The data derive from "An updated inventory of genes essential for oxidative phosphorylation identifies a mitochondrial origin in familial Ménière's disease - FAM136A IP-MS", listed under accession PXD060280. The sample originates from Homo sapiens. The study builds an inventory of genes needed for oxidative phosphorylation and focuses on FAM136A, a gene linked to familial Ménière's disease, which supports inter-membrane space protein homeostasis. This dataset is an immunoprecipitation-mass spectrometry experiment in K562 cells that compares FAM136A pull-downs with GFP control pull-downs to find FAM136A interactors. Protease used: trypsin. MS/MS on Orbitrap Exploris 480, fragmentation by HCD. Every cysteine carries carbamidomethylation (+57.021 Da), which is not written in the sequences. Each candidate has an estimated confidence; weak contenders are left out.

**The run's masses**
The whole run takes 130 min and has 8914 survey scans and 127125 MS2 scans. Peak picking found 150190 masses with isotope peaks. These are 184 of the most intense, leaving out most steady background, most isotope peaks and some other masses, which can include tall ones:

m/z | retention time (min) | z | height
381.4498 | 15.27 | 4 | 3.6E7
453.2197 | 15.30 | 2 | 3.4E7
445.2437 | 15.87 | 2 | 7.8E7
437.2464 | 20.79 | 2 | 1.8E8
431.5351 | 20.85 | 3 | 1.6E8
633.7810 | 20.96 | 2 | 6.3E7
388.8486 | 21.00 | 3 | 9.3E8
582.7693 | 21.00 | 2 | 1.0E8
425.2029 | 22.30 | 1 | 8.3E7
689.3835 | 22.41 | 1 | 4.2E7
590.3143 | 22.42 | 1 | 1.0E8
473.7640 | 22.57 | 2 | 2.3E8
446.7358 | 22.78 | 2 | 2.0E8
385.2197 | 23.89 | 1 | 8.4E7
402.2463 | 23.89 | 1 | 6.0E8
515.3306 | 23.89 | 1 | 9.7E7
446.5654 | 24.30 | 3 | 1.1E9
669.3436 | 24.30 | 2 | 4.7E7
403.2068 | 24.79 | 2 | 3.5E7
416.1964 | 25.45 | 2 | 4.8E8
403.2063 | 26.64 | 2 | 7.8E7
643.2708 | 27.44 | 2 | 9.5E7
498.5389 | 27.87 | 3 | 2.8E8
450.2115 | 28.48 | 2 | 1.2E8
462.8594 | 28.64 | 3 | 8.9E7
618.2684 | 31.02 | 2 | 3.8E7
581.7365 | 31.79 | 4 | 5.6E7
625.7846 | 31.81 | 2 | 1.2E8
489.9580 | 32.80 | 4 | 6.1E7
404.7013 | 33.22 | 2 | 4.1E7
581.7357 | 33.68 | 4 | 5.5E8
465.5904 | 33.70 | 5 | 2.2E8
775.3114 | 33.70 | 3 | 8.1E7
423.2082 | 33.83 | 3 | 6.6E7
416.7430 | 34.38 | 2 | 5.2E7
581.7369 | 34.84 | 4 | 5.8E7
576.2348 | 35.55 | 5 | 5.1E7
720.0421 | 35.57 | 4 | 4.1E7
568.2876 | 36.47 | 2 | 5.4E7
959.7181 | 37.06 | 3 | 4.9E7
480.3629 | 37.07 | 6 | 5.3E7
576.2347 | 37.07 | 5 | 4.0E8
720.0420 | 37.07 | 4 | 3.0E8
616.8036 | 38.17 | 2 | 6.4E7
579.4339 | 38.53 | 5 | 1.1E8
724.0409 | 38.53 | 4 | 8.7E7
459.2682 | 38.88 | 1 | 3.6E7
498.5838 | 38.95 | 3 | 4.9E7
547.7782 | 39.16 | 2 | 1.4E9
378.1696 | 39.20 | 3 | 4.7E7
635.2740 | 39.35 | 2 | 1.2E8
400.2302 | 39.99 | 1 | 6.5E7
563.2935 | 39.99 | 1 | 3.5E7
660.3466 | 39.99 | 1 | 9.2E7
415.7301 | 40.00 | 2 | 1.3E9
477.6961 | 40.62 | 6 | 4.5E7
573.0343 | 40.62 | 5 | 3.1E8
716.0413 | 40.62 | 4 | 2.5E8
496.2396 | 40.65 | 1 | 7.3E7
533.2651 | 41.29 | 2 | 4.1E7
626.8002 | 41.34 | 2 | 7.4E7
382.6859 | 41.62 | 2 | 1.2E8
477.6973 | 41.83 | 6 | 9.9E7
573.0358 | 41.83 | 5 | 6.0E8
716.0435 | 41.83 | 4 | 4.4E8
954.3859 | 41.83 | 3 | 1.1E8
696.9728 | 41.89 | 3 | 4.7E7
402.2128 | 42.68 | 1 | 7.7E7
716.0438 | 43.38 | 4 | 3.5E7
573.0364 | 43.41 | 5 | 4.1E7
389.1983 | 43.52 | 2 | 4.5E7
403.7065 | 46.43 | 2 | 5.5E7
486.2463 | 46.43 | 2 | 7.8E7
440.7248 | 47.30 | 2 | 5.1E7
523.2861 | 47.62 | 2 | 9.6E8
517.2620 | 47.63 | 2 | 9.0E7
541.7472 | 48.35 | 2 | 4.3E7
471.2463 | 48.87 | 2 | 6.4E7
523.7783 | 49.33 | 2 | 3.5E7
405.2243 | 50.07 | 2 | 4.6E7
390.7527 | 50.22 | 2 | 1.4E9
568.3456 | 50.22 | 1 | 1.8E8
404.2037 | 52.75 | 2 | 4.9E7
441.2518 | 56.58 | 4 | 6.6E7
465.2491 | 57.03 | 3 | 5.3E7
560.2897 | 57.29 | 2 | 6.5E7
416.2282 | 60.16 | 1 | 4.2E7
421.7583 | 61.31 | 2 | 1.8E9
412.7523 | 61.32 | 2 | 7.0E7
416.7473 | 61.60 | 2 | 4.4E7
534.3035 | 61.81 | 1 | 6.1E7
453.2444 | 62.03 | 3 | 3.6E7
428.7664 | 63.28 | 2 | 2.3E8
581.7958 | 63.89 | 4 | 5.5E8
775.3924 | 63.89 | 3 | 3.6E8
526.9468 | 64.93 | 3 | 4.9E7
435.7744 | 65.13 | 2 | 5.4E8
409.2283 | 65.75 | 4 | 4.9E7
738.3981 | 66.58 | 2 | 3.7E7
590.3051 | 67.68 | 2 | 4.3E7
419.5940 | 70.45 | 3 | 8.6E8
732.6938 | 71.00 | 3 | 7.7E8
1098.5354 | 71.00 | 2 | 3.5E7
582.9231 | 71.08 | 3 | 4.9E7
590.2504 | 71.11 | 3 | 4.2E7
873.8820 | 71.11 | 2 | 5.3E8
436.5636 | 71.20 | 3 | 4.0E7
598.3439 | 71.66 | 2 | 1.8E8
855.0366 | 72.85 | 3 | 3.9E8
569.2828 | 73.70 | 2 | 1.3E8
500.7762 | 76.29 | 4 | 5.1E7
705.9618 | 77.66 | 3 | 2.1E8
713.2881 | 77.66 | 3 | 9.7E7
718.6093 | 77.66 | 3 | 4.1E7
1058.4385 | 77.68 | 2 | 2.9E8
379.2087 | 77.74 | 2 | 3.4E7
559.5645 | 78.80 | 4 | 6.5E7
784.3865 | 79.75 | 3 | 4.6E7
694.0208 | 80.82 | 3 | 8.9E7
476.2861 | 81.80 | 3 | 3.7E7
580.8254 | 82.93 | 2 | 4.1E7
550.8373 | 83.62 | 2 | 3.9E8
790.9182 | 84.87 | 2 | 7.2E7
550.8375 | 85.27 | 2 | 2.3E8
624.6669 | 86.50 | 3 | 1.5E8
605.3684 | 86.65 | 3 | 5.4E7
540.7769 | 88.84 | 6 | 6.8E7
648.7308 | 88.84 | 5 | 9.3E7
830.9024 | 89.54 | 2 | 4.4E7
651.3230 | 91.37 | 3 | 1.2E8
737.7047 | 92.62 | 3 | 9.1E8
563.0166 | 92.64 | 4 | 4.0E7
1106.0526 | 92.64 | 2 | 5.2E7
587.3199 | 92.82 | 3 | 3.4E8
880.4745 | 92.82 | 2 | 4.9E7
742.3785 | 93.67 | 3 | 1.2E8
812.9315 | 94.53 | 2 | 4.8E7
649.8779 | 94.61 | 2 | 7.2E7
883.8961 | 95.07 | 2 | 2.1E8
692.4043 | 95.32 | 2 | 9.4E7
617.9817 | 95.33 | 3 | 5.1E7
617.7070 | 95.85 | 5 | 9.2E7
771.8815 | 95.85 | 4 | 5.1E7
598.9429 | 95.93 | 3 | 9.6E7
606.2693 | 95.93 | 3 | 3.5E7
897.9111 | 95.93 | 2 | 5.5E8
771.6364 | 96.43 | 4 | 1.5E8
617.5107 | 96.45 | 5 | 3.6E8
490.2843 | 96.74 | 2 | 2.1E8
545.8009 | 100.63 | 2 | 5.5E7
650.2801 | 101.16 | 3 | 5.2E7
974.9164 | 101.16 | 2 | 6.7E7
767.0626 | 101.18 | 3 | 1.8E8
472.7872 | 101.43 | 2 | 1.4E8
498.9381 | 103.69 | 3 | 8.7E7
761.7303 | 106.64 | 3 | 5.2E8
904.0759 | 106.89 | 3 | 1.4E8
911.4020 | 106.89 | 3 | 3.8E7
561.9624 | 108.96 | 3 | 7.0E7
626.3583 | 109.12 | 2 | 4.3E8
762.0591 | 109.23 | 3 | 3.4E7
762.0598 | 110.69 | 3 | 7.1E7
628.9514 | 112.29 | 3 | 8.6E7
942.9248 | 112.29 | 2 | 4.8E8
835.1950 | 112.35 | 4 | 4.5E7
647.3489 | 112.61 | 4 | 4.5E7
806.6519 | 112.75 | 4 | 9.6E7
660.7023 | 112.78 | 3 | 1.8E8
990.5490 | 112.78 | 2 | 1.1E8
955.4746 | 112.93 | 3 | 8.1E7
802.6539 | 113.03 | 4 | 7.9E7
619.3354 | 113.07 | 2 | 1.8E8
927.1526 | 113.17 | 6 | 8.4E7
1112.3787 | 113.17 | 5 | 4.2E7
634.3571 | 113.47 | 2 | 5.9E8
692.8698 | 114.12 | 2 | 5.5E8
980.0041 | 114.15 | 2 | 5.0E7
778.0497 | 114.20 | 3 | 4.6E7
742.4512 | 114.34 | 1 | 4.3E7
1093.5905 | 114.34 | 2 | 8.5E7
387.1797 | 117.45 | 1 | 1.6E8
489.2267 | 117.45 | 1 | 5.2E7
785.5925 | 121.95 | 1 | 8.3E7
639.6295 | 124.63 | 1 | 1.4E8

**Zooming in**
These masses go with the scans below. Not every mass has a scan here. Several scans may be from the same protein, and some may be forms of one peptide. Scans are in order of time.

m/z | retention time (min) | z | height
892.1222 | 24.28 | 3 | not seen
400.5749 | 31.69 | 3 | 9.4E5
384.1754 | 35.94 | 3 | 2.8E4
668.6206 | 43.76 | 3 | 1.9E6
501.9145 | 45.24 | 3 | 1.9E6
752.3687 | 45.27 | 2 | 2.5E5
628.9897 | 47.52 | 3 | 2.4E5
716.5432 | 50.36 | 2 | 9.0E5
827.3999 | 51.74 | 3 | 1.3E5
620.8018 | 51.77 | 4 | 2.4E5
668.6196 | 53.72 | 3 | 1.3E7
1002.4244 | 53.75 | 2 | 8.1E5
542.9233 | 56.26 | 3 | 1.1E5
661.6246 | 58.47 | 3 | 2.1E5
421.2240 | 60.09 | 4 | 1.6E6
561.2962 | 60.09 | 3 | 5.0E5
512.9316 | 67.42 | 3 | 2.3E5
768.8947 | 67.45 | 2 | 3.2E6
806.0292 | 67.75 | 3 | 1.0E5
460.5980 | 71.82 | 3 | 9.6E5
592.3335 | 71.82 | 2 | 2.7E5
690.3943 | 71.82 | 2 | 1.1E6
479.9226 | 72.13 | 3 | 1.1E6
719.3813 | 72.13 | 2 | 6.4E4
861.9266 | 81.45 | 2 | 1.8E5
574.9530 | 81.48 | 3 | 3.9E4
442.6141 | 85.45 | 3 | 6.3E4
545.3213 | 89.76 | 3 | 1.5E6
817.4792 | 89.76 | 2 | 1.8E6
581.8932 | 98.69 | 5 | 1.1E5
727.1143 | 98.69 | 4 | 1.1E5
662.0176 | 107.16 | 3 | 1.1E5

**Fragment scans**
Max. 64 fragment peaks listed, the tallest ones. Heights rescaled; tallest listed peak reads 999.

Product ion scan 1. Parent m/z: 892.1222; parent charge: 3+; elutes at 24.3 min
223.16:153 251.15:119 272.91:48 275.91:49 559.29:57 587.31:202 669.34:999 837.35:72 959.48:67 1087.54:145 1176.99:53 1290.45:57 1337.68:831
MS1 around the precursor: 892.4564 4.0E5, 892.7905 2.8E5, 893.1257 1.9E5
Annotated peaks: 669.34 = b13++ | 1087.54 = y21-H2O++ | 1337.68 = b13+
Sequence: TRGPAPSAMPQSRSTESAHAATLPPR
How sure: 0.60
Other candidates: anything else, 0.40
Protein: Spectrin beta chain, non-erythrocytic 2 (SPTBN2, O15020), if the peptide is right

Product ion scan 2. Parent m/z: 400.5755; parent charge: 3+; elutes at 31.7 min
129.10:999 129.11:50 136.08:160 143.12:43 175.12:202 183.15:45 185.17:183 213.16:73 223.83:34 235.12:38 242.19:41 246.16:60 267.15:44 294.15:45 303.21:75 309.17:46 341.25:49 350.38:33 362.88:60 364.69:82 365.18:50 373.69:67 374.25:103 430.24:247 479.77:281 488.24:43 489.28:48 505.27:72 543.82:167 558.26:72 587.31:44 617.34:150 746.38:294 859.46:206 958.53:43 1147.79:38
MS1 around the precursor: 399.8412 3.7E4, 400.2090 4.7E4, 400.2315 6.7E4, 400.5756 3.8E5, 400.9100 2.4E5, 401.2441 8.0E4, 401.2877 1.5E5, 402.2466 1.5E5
Annotated peaks: 129.11 = imm. R | 175.12 = y1+ | 185.17 = int VL-CO | 213.16 = int VL | 242.19 = b2+ | 246.16 = y2+ | 309.17 = y5++ | 341.25 = b3+ | 364.69 = y6-H2O++ | 365.18 = y6-NH3++ | 373.69 = y6++ | 374.25 = y3+ | 430.24 = y7++ | 479.77 = y8++ | 489.28 = y4+ | 543.82 = y9++ | 617.34 = y5+ | 746.38 = y6+ | 859.46 = y7+ | 958.53 = y8+
Sequence: IKVLEQDKAR
How sure: 0.99
Protein: Desmoplakin (DSP, P15924)

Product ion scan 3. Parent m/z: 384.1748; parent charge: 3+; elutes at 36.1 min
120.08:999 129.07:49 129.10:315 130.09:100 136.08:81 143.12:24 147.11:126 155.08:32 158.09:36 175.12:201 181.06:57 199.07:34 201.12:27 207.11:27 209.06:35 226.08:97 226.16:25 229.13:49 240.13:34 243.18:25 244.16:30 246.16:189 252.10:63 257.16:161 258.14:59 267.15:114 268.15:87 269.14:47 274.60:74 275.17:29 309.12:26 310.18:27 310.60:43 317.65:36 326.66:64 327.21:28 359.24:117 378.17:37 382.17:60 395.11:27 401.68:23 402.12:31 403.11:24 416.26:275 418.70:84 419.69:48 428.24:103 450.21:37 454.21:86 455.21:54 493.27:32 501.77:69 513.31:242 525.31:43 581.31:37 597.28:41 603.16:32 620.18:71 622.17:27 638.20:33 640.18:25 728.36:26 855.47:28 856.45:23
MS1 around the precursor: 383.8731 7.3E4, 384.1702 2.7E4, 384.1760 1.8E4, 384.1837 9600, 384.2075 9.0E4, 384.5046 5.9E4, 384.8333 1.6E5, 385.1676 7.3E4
Annotated peaks: 158.09 = y1-NH3+ | 175.12 = y1+ | 226.08 = b2-H2O+ | 229.13 = y2-NH3+ | 246.16 = y2+ | 257.16 = y5++ | 359.24 = y3+ | 378.17 = precursor-H2O+++ | 416.26 = y4+ | 418.70 = y8++ | 454.21 = y9++ | 513.31 = y5+ | 638.20 = b6+
Sequence: ENAGEDPGLAR with a sodium ion in place of a proton (+21.982 Da); the site is not settled
How sure: 0.90
Protein: Dermcidin (DCD, P81605)

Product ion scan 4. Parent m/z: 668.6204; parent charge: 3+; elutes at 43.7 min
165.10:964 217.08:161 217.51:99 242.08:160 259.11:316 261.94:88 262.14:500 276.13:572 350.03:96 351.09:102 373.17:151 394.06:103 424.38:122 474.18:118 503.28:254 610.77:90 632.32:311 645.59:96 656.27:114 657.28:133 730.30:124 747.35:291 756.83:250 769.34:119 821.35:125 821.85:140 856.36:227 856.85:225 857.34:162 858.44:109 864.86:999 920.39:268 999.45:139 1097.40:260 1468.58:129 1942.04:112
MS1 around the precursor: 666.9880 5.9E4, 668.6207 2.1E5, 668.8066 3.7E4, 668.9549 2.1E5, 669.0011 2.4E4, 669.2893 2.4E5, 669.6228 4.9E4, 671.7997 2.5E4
Annotated peaks: 217.08 = int SE | 259.11 = b2-NH3+ | 262.14 = y2+ | 276.13 = b2+ | 373.17 = y3-NH3+ | 474.18 = int QTED | 503.28 = y4+ | 632.32 = y5+ | 747.35 = y6+ | 756.83 = y12++ | 821.35 = y13++ | 821.85 = y13++ 13C | 864.86 = y14++ | 920.39 = y15-NH3++
Sequence: FQSEEQQQTEDELQDK and a sodium ion in place of a proton (+21.982 Da), position not fixed by the fragments
How sure: 0.40
Other candidates: anything else, 0.60
Protein: Beta-casein (CSN2, P02666, Bos taurus), a common contaminant, if the peptide is right

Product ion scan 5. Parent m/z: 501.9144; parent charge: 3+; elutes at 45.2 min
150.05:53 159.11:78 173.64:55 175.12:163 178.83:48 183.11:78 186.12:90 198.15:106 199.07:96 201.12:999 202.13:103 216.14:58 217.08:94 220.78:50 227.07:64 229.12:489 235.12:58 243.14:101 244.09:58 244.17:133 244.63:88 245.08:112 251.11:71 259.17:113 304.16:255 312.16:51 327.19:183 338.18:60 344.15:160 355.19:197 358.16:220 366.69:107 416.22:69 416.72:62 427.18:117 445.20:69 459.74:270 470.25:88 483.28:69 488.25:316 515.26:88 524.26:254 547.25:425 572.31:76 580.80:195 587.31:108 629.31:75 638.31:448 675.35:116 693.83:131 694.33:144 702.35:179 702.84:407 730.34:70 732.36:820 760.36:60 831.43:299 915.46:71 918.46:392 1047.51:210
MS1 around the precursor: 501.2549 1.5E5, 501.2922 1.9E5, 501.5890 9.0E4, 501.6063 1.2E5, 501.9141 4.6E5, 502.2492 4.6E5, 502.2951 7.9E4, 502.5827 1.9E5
Annotated peaks: 175.12 = y1+ | 186.12 = int GK | 199.07 = int ES-H2O | 201.12 = a2+ | 202.13 = a2+ 13C | 217.08 = int ES | 227.07 = int ED-H2O | 229.12 = b2+ | 243.14 = int LE | 244.09 = int GGE | 245.08 = int ED | 304.16 = y2+ | 338.18 = y6++ | 344.15 = b3+ | 358.16 = int EDL | 366.69 = y7++ | 416.22 = y8++ | 445.20 = int DLES | 459.74 = y9++ | 515.26 = y10-H2O++ | 524.26 = y10++ | 547.25 = y5+ | 580.80 = y11++ | 629.31 = y12-H2O++ | 638.31 = y12++ | 675.35 = y6+ | 693.83 = y13-H2O++ | 694.33 = y13-H2O++ 13C | 702.84 = y13++ | 732.36 = y7+ | 831.43 = y8+ | 918.46 = y9+ | 1047.51 = y10+
Sequence: VEDLESVGKGGEER
How sure: 0.99
Protein: a variant or close relative of Dermcidin (DCD, P81605)

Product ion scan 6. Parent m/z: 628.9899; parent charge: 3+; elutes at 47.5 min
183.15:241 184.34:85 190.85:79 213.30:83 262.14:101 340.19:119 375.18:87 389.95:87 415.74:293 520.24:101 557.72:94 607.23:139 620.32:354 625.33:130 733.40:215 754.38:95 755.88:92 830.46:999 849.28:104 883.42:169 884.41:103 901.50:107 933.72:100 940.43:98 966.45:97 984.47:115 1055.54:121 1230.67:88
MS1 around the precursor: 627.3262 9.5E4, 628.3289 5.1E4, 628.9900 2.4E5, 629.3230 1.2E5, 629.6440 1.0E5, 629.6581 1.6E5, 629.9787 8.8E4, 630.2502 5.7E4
Annotated peaks: 340.19 = int PIE | 415.74 = y8++ | 620.32 = y6+ | 625.33 = b6+ | 733.40 = y7+ | 754.38 = b7+ | 830.46 = y8+ | 883.42 = b8+ | 901.50 = y9+ | 966.45 = b9-H2O+ | 984.47 = b9+
Sequence: KPAEQAEETAPIEATATK
How sure: 0.90
Protein: Mitochondrial intermembrane space import and assembly protein 40 (CHCHD4, Q8N4Q1)

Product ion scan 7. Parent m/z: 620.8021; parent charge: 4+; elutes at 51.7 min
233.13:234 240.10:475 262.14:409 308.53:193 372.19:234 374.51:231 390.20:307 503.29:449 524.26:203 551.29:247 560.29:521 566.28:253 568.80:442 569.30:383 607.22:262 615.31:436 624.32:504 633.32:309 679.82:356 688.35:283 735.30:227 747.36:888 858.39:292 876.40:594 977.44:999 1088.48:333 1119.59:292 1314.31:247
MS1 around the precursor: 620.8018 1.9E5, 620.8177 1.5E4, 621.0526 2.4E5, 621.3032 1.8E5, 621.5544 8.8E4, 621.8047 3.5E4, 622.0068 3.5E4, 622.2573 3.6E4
Annotated peaks: 262.14 = y2+ | 372.19 = y3-H2O+ | 390.20 = y3+ | 503.29 = y4+ | 551.29 = b9-H2O++ | 560.29 = b9++ | 615.31 = y5-NH3+ | 624.32 = b10++ | 679.82 = b11-NH3++ | 688.35 = b11++ | 747.36 = y6+ | 858.39 = y7-H2O+ | 876.40 = y7+ | 977.44 = y8+ | 1088.48 = y9-NH3+ | 1119.59 = b9+
Sequence: KIEKFQSEEQQQTEDELQDK
How sure: 0.90
Protein: Beta-casein (CSN2, P02666, Bos taurus), a common contaminant

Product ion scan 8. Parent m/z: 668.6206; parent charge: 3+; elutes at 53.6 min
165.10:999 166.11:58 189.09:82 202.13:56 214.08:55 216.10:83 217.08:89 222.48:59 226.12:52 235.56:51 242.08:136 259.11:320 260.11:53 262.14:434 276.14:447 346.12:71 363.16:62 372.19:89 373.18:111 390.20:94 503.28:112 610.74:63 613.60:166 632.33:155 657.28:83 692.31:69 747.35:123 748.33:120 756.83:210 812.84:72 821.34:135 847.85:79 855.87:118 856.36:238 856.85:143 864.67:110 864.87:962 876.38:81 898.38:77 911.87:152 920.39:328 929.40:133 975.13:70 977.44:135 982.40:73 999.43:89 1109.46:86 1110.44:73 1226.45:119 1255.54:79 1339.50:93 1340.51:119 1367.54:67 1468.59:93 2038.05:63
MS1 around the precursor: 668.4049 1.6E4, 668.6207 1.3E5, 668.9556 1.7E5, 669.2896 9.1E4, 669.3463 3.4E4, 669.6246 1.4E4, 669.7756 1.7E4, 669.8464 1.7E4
Against scan 7, the neutral mass is about 476.34 Da lighter. The peaks in common include that scan's y2+, y3+, y4+ and y6+.
Annotated peaks: 189.09 = int SE-CO | 216.10 = int QS | 217.08 = int SE | 259.11 = b2-NH3+ | 262.14 = y2+ | 276.14 = b2+ | 346.12 = int SEE | 363.16 = b3+ | 372.19 = y3-H2O+ | 373.18 = y3-NH3+ | 390.20 = y3+ | 503.28 = y4+ | 632.33 = y5+ | 692.31 = y11++ | 747.35 = y6+ | 756.83 = y12++ | 812.84 = y13-NH3++ | 821.34 = y13++ | 855.87 = y14-H2O++ | 856.36 = y14-NH3++ | 864.87 = y14++ | 898.38 = y7+ | 920.39 = y15-NH3++ | 982.40 = y8-NH3+ | 999.43 = y8+ | 1109.46 = y9-H2O+ | 1110.44 = y9-NH3+ | 1255.54 = y10+
Sequence: FQSEEQQQTEDELQDK plus a sodium ion in place of a proton (+21.982 Da), site not determined
How sure: 0.90
Protein: Beta-casein (CSN2, P02666, Bos taurus), a common contaminant

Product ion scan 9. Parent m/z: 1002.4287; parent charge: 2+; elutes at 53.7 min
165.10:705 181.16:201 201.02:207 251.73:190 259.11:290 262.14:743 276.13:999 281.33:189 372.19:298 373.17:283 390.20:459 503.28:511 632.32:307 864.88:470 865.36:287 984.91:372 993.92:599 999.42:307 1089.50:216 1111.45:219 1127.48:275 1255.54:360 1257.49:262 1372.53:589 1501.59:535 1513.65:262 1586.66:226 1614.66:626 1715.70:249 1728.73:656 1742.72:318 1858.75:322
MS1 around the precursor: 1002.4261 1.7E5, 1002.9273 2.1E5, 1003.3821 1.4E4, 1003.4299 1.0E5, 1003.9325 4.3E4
The same neutral mass as scan 8, in a different charge state and at about the same time. The peaks in common include scan 8's b2+, y2+, y3+, y4+, y5+, y8+ and y10+.
Annotated peaks: 259.11 = b2-NH3+ | 262.14 = y2+ | 276.13 = b2+ | 372.19 = y3-H2O+ | 373.17 = y3-NH3+ | 390.20 = y3+ | 503.28 = y4+ | 632.32 = y5+ | 993.92 = precursor-NH3++ | 999.42 = y8+ | 1127.48 = y9+ | 1255.54 = y10+ | 1257.49 = b10+ | 1372.53 = b11+ | 1501.59 = b12+ | 1586.66 = a13+ | 1614.66 = b13+ | 1728.73 = y14+ | 1742.72 = b14+
Sequence: FQSEEQQQTEDELQDK with a sodium ion in place of a proton (+21.982 Da) (unlocalised)
How sure: 0.90
Protein: Beta-casein (CSN2, P02666, Bos taurus), a common contaminant

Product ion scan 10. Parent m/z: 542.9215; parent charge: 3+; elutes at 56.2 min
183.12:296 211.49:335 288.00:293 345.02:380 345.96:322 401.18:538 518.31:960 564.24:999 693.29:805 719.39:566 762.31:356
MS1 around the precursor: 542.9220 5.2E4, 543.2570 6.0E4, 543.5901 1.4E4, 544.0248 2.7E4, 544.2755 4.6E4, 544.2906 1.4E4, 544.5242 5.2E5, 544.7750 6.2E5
Annotated peaks: 401.18 = b3+ | 518.31 = y4+ | 564.24 = b4+ | 693.29 = b5+ | 719.39 = y6+ | 762.31 = b6-H2O+
Sequence: REDYESQSNPVFR
How sure: 0.90
Protein: Chloride channel CLIC-like protein 1 (CLCC1, Q96S66)

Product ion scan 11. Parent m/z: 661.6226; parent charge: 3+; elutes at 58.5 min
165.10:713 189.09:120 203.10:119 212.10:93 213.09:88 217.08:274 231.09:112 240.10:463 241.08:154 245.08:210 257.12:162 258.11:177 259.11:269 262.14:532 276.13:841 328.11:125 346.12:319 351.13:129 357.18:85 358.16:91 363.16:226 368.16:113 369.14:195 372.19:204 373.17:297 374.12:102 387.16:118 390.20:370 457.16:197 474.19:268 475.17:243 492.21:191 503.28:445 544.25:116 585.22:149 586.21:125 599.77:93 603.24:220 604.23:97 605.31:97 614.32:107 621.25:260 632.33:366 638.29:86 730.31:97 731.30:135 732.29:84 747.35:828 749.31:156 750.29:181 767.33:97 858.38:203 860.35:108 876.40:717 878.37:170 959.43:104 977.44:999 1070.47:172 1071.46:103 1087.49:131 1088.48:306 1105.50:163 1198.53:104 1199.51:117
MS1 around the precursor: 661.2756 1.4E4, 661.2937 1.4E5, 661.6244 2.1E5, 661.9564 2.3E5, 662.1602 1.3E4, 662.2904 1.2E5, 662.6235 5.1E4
Annotated peaks: 189.09 = int SE-CO | 217.08 = int SE | 240.10 = int EQ-H2O | 245.08 = int ED | 257.12 = int QQ | 258.11 = int EQ | 259.11 = b2-NH3+ | 262.14 = y2+ | 276.13 = b2+ | 328.11 = int SEE-H2O | 346.12 = int SEE | 357.18 = int LQD | 363.16 = b3+ | 372.19 = y3-H2O+ | 373.17 = y3-NH3+ | 374.12 = int EDE | 390.20 = y3+ | 474.19 = b4-H2O+ | 492.21 = b4+ | 503.28 = y4+ | 544.25 = y9-H2O++ | 603.24 = b5-H2O+ | 604.23 = b5-NH3+ | 614.32 = y5-H2O+ | 621.25 = b5+ | 632.33 = y5+ | 731.30 = b6-H2O+ | 747.35 = y6+ | 749.31 = b6+ | 858.38 = y7-H2O+ | 860.35 = b7-NH3+ | 876.40 = y7+ | 959.43 = y8-H2O+ | 977.44 = y8+ | 1087.49 = y9-H2O+ | 1105.50 = y9+
Sequence: FQSEEQQQTEDELQDK via the M+1 peak
How sure: 0.35
Other candidates: FQSEEQ(deam)QQTEDELQDK, 0.30; FQSEEQQ(deam)QTEDELQDK, 0.25
Protein: Beta-casein (CSN2, P02666, Bos taurus), a common contaminant

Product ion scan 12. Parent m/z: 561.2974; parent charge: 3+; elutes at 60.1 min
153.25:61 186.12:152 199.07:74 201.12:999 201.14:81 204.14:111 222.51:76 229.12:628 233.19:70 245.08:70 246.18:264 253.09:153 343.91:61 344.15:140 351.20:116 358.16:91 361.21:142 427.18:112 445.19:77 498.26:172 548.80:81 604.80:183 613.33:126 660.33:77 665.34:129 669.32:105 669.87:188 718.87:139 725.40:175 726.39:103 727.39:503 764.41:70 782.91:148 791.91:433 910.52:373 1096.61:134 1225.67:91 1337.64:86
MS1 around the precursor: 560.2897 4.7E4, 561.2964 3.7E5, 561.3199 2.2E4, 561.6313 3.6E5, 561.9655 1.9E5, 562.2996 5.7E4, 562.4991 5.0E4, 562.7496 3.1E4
Annotated peaks: 186.12 = int GK | 201.12 = a2+ | 229.12 = b2+ | 245.08 = int ED | 246.18 = y2+ | 253.09 = int HD | 344.15 = b3+ | 358.16 = int EDL | 361.21 = y3+ | 445.19 = int DLES | 498.26 = y4+ | 548.80 = y11++ | 613.33 = y12++ | 669.87 = y13++ | 718.87 = b14++ | 725.40 = y7+ | 727.39 = y14++ | 782.91 = y15-H2O++ | 791.91 = y15++ | 910.52 = y9+ | 1096.61 = y11+ | 1225.67 = y12+
Sequence: VEDLESVGKGAVHDVK
How sure: 0.99
Protein: Dermcidin (DCD, P81605)

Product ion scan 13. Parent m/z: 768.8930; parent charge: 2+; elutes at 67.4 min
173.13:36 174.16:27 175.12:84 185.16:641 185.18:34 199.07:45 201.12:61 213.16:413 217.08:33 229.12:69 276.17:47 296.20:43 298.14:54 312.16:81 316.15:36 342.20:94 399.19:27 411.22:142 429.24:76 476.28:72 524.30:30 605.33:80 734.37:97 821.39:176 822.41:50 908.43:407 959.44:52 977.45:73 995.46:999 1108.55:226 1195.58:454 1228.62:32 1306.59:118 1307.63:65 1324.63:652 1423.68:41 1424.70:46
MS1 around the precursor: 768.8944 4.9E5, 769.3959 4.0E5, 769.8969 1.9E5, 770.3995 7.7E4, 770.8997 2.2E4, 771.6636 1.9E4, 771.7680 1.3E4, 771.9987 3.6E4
Annotated peaks: 173.13 = int SL-CO | 175.12 = y1+ | 185.16 = a2+ | 199.07 = int ES-H2O | 201.12 = int SL | 213.16 = b2+ | 217.08 = int ES | 229.12 = int VE | 276.17 = y2+ | 298.14 = int VES-H2O | 316.15 = int VES | 342.20 = b3+ | 411.22 = b4-H2O+ | 429.24 = b4+ | 476.28 = y4+ | 605.33 = y5+ | 734.37 = y6+ | 821.39 = y7+ | 908.43 = y8+ | 977.45 = y9-H2O+ | 995.46 = y9+ | 1108.55 = y10+ | 1195.58 = y11+ | 1324.63 = y12+ | 1423.68 = y13+ | 1424.70 = y13+ 13C
Sequence: IVESLSSSEESITR
How sure: 0.99
Protein: Beta-casein (CSN2, P02666, Bos taurus), a common contaminant

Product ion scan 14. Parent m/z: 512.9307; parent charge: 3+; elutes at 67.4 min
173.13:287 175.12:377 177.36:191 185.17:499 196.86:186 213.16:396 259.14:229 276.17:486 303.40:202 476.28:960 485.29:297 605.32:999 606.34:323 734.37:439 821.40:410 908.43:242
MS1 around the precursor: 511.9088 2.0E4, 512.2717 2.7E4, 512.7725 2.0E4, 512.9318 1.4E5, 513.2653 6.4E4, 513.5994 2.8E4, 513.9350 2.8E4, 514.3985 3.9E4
The same neutral mass as scan 13, at another charge and at about the same time. Shared peaks include scan 13's b2+, y1+, y2+, y4+, y5+, y6+, y7+ and y8+.
Annotated peaks: 175.12 = y1+ | 185.17 = a2+ | 213.16 = b2+ | 259.14 = y2-NH3+ | 276.17 = y2+ | 476.28 = y4+ | 605.32 = y5+ | 734.37 = y6+ | 821.40 = y7+ | 908.43 = y8+
Sequence: IVESLSSSEESITR
How sure: 0.99
Protein: Beta-casein (CSN2, P02666, Bos taurus), a common contaminant

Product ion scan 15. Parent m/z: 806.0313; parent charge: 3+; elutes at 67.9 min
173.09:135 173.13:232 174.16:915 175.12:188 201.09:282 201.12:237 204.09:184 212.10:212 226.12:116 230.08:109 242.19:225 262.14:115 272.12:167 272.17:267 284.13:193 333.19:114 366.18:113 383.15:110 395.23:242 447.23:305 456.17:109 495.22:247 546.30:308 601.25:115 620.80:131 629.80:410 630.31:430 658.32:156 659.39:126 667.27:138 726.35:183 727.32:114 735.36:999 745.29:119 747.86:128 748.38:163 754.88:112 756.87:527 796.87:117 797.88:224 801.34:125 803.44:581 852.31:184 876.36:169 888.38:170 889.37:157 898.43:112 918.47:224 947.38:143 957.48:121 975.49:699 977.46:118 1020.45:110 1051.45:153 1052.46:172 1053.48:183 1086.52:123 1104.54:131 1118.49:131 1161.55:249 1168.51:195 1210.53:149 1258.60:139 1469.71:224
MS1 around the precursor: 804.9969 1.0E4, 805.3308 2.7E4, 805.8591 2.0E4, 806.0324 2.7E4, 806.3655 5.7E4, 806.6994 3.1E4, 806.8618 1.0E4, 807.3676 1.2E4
Annotated peaks: 173.09 = a2+ | 173.13 = int SL-CO | 175.12 = y1+ | 201.09 = b2+ | 201.12 = int SL | 212.10 = int PGG | 226.12 = int APG | 230.08 = int GDG | 272.12 = b3+ | 284.13 = int PGE | 333.19 = y3+ | 366.18 = int PGGPG | 383.15 = b4-H2O+ | 447.23 = y4+ | 456.17 = int PGEGD | 495.22 = int PGGPGE | 546.30 = y5+ | 601.25 = b6+ | 620.80 = y13-H2O++ | 629.80 = y13++ | 630.31 = y13++ 13C | 658.32 = y14++ | 659.39 = y6+ | 726.35 = y16-H2O++ | 735.36 = y16++ | 745.29 = b8+ | 803.44 = y8+ | 918.47 = y9+ | 947.38 = b10+ | 957.48 = y10-H2O+ | 975.49 = y10+ | 1086.52 = y11-H2O+ | 1104.54 = y11+ | 1161.55 = y12+ | 1258.60 = y13+ | 1469.71 = y16+
Sequence: EAAEAESGMAPGGPGEGDGSLVNASR
How sure: 0.99
Protein: Isoform 2 of ATP-dependent RNA helicase DHX30 (DHX30, Q7L2E3-2)

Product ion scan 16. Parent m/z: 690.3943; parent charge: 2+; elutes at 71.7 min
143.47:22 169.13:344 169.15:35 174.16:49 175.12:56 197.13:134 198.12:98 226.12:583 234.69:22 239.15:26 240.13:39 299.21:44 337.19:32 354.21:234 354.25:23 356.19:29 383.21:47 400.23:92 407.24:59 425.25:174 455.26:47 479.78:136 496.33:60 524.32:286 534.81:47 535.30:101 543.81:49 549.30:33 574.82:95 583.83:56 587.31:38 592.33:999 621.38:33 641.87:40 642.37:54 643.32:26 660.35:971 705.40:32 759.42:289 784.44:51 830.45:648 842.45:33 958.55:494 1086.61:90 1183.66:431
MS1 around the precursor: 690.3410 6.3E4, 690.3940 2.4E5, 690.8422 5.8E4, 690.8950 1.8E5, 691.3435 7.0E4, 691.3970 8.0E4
Annotated peaks: 169.13 = a2+ | 175.12 = y1+ | 197.13 = b2+ | 198.12 = int PQ-CO | 226.12 = int PQ | 299.21 = int KAV | 354.21 = int PQK | 383.21 = y3-NH3+ | 400.23 = y3+ | 425.25 = int PQKA | 479.78 = y8++ | 524.32 = int PQKAV | 535.30 = y9-NH3++ | 543.81 = y9++ | 592.33 = y10++ | 621.38 = b6+ | 641.87 = y11++ | 642.37 = y11++ 13C | 643.32 = y5-NH3+ | 660.35 = y5+ | 759.42 = y6+ | 830.45 = y7+ | 958.55 = y8+ | 1086.61 = y9+ | 1183.66 = y10+
Sequence: PVPQKAVPYPQR
How sure: 0.99
Protein: Beta-casein (CSN2, P02666, Bos taurus), a common contaminant

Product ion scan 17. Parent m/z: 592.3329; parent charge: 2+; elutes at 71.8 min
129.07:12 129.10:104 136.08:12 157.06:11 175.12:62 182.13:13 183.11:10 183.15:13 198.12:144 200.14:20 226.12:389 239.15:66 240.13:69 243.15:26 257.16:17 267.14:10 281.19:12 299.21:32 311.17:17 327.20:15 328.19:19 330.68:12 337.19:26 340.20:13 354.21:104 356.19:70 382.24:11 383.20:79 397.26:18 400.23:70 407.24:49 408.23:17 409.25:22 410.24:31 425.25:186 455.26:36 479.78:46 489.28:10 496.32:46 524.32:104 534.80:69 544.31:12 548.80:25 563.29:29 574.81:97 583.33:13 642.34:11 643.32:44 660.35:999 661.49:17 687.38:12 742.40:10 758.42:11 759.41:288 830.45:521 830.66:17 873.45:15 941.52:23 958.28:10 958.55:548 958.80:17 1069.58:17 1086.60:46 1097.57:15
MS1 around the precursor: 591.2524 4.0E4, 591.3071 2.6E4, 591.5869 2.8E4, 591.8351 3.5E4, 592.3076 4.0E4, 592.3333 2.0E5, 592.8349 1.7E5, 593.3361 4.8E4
Against scan 16, this peptide measures about 196.12 Da lighter. The two peak together, so the shorter may have broken off the longer in the ion source. Shared peaks include scan 16's y1+, y3+, y5+, y6+, y7+, y8+, y8++ and y9+. Moved by the same mass: that scan's b6+ to 425.25 (b4+ here).
Annotated peaks: 136.08 = imm. Y | 175.12 = y1+ | 198.12 = a2+ | 200.14 = int KA | 226.12 = b2+ | 257.16 = int QK | 299.21 = int KAV | 330.68 = y5++ | 337.19 = b3-NH3+ | 354.21 = b3+ | 383.20 = y3-NH3+ | 400.23 = y3+ | 407.24 = b4-H2O+ | 408.23 = b4-NH3+ | 425.25 = b4+ | 479.78 = y8++ | 496.32 = a5+ | 524.32 = b5+ | 563.29 = y4+ | 583.33 = precursor-H2O++ | 643.32 = y5-NH3+ | 660.35 = y5+ | 759.41 = y6+ | 830.45 = y7+ | 941.52 = y8-NH3+ | 958.55 = y8+ | 1069.58 = y9-NH3+ | 1086.60 = y9+
Sequence: PQKAVPYPQR
How sure: 0.99
Protein: Beta-casein (CSN2, P02666, Bos taurus), a common contaminant

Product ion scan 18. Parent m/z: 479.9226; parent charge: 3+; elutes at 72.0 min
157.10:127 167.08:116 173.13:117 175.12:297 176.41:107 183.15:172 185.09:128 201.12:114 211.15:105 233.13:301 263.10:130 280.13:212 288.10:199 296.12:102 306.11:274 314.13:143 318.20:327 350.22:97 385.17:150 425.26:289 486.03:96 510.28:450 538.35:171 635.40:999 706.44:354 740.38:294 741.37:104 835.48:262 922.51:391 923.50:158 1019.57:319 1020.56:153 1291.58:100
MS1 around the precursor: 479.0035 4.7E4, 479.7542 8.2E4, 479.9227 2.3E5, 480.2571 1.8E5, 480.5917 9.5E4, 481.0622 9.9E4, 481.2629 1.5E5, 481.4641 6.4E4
Annotated peaks: 157.10 = int PS-CO | 167.08 = int PS-H2O | 175.12 = y1+ | 183.15 = int IP-CO | 185.09 = int PS | 211.15 = int IP | 288.10 = b3-H2O+ | 306.11 = b3+ | 314.13 = int PSE | 318.20 = y5++ | 385.17 = int PSEA | 425.26 = y3+ | 510.28 = y9++ | 538.35 = y4+ | 635.40 = y5+ | 706.44 = y6+ | 835.48 = y7+ | 922.51 = y8+ | 1019.57 = y9+
Sequence: GTM(ox)IPSEAPLLHR
How sure: 0.99
Protein: Large ribosomal subunit protein uL24m (MRPL24, Q96A35)

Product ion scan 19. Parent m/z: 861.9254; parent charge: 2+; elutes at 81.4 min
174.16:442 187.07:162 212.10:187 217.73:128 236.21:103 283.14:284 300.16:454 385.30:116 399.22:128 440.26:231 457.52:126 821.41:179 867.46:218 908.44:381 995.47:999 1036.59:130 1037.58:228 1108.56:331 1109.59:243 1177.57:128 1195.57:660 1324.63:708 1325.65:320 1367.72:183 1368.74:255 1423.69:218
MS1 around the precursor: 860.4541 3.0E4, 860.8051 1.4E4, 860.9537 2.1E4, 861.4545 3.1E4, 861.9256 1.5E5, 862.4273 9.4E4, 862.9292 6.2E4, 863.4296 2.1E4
Against scan 13, the neutral mass is about 186.06 Da heavier. Recurring here: that scan's y7+, y8+, y9+, y10+, y11+, y12+ and y13+. Moved by the same mass: scan 13's b2+ to 399.22 (b4+ here).
Annotated peaks: 187.07 = b2+ | 300.16 = b3+ | 399.22 = b4+ | 821.41 = y7+ | 908.44 = y8+ | 995.47 = y9+ | 1108.56 = y10+ | 1177.57 = y11-H2O+ | 1195.57 = y11+ | 1324.63 = y12+ | 1423.69 = y13+
Sequence: GEIVESLSSSEESITR
How sure: 0.99
Protein: Beta-casein (CSN2, P02666, Bos taurus), a common contaminant

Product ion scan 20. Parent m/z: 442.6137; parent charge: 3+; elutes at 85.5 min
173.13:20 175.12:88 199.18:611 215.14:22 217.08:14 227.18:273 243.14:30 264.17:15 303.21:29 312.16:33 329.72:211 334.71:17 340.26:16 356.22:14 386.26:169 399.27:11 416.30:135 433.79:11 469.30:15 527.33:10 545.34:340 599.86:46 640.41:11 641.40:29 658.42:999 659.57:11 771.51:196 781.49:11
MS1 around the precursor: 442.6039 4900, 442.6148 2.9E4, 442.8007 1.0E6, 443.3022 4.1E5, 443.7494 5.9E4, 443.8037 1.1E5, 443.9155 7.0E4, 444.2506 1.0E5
Annotated peaks: 175.12 = y1+ | 199.18 = int LI-CO | 215.14 = int LE-CO | 227.18 = int LI | 243.14 = int LE | 264.17 = y5-H2O++ | 329.72 = y6++ | 334.71 = b6++ | 356.22 = int LEL | 386.26 = y7++ | 469.30 = int LELI | 527.33 = y5-H2O+ | 545.34 = y5+ | 640.41 = y6-H2O+ | 641.40 = y6-NH3+ | 658.42 = y6+ | 771.51 = y7+ | 781.49 = b7+
Sequence: GVRLELIGLISR
How sure: 0.90
Protein: Polycystin-1-like protein 1 (PKD1L1, Q8TDX9)

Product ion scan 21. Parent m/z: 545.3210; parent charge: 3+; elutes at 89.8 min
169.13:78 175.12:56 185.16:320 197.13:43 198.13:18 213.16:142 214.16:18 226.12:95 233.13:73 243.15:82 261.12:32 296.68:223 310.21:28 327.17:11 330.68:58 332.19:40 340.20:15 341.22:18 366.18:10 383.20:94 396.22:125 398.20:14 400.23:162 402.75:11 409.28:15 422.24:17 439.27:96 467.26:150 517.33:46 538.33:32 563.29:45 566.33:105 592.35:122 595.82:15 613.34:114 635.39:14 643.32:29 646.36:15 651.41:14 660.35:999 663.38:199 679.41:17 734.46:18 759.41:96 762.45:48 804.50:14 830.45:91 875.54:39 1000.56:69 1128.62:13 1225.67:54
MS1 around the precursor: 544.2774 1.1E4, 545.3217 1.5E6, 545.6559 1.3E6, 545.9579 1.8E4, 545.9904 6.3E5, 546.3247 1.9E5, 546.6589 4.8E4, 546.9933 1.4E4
Annotated peaks: 169.13 = int VP-CO | 175.12 = y1+ | 185.16 = a2+ | 197.13 = int VP | 198.13 = int PQ-CO | 213.16 = b2+ | 226.12 = int PQ | 233.13 = int PY-CO | 261.12 = int PY | 310.21 = b3+ | 330.68 = y5++ | 383.20 = y3-NH3+ | 400.23 = y3+ | 467.26 = int IPQQ | 563.29 = y4+ | 643.32 = y5-NH3+ | 660.35 = y5+ | 663.38 = int PIPQQV | 759.41 = y6+ | 875.54 = b8+
Sequence: VLPIPQQVVPYPQR
How sure: 0.99
Protein: Beta-casein (CSN2, P05814)

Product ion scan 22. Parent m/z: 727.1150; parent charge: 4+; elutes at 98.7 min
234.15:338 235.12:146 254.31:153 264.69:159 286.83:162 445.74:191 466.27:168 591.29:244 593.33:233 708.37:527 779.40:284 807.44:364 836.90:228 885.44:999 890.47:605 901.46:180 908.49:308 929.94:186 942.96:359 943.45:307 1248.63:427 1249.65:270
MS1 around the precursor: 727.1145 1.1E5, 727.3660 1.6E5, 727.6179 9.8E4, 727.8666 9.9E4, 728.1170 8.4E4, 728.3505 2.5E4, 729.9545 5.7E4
Annotated peaks: 234.15 = y2+ | 235.12 = int HP | 445.74 = b9-H2O++ | 708.37 = b7+ | 779.40 = y13++ | 807.44 = b8+ | 836.90 = y14++ | 885.44 = y15++ | 890.47 = b9-H2O+ | 908.49 = b9+ | 1248.63 = y10+
Sequence: ATLHAVDVTLDPDTAHPHLFLYEDSK
How sure: 0.90
Protein: Butyrophilin subfamily 1 member A1 (BTN1A1, Q13410)

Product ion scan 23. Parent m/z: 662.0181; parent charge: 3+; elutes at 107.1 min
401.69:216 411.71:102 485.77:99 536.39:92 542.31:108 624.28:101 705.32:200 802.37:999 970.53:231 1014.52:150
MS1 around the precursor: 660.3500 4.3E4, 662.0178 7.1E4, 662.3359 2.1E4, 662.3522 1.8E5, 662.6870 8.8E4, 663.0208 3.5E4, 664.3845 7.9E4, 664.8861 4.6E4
Annotated peaks: 485.77 = y8++ | 542.31 = y9++ | 802.37 = b6+ | 970.53 = y8+ | 1014.52 = b8+
Sequence: VCREQEVITVRVQDPR
How sure: 0.60
Other candidates: anything else, 0.40
Protein: Isoform 2 of Sorting nexin-11 (SNX11, Q9Y5W9-2), if the peptide is right

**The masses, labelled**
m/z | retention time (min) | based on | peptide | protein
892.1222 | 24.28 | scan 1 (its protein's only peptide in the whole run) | TRGPAPSAMPQSRSTESAHAATLPPR (uncertain) | SPTBN2, if the peptide is right (rests on one peptide)
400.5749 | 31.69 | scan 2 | IKVLEQDKAR | DSP
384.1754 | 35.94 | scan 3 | ENAGEDPGLAR and a sodium ion in place of a proton (+21.982 Da), position not fixed by the fragments | DCD
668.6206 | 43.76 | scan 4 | FQSEEQQQTEDELQDK with a sodium ion in place of a proton (+21.982 Da); the site is not settled (only a guess) | CSN2 of Bos taurus, a contaminant, if the peptide is right
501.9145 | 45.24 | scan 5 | VEDLESVGKGGEER | a variant or close relative of DCD
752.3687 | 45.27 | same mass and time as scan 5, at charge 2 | VEDLESVGKGGEER | a variant or close relative of DCD
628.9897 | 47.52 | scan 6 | KPAEQAEETAPIEATATK | CHCHD4
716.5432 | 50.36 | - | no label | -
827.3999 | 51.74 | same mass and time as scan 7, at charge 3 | KIEKFQSEEQQQTEDELQDK | CSN2 of Bos taurus, a contaminant
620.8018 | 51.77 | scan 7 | KIEKFQSEEQQQTEDELQDK | CSN2 of Bos taurus, a contaminant
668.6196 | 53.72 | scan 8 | FQSEEQQQTEDELQDK and a sodium ion in place of a proton (+21.982 Da), position not fixed by the fragments | CSN2 of Bos taurus, a contaminant
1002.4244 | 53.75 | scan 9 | FQSEEQQQTEDELQDK plus a sodium ion in place of a proton (+21.982 Da), site not determined | CSN2 of Bos taurus, a contaminant
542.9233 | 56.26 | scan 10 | REDYESQSNPVFR | CLCC1
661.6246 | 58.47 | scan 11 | FQSEEQQQTEDELQDK via the M+1 peak (modification uncertain) | CSN2 of Bos taurus, a contaminant
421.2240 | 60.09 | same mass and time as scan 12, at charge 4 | VEDLESVGKGAVHDVK | DCD
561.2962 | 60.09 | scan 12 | VEDLESVGKGAVHDVK | DCD
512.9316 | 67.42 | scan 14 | IVESLSSSEESITR | CSN2 of Bos taurus, a contaminant
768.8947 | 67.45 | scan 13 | IVESLSSSEESITR | CSN2 of Bos taurus, a contaminant
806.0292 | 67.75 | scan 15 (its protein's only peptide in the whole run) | EAAEAESGMAPGGPGEGDGSLVNASR | DHX30 (rests on one peptide)
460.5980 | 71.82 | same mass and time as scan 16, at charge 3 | PVPQKAVPYPQR | CSN2 of Bos taurus, a contaminant
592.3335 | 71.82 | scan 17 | PQKAVPYPQR | CSN2 of Bos taurus, a contaminant
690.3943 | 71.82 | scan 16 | PVPQKAVPYPQR | CSN2 of Bos taurus, a contaminant
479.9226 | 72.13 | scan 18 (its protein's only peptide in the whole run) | GTM(ox)IPSEAPLLHR | MRPL24 (rests on one peptide)
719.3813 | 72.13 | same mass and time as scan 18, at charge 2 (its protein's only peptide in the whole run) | GTM(ox)IPSEAPLLHR | MRPL24 (rests on one peptide)
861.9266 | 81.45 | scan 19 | GEIVESLSSSEESITR | CSN2 of Bos taurus, a contaminant
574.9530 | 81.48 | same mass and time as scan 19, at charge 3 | GEIVESLSSSEESITR | CSN2 of Bos taurus, a contaminant
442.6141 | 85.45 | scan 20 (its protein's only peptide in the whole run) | GVRLELIGLISR | PKD1L1 (rests on one peptide)
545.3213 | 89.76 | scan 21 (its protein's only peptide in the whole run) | VLPIPQQVVPYPQR | CSN2 (rests on one peptide)
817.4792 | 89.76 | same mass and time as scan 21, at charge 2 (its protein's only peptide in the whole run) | VLPIPQQVVPYPQR | CSN2 (rests on one peptide)
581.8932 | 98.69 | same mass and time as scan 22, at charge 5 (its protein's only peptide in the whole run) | ATLHAVDVTLDPDTAHPHLFLYEDSK | BTN1A1 (rests on one peptide)
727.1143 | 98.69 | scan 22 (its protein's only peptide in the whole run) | ATLHAVDVTLDPDTAHPHLFLYEDSK | BTN1A1 (rests on one peptide)
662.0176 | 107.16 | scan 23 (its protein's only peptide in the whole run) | VCREQEVITVRVQDPR (uncertain) | SNX11, if the peptide is right (rests on one peptide)

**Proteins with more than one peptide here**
- Scans 3, 5 and 12: 3 peptides of Dermcidin (DCD, P81605) or of its close relatives.
- Scans 7, 8, 9, 11, 13, 14, 16, 17 and 19: 6 peptides of Beta-casein (CSN2, P02666, Bos taurus), a common contaminant. These scans cover residues 25-40, 44-63 and 187-198 of its 224 residues. Scan 4 may belong here too.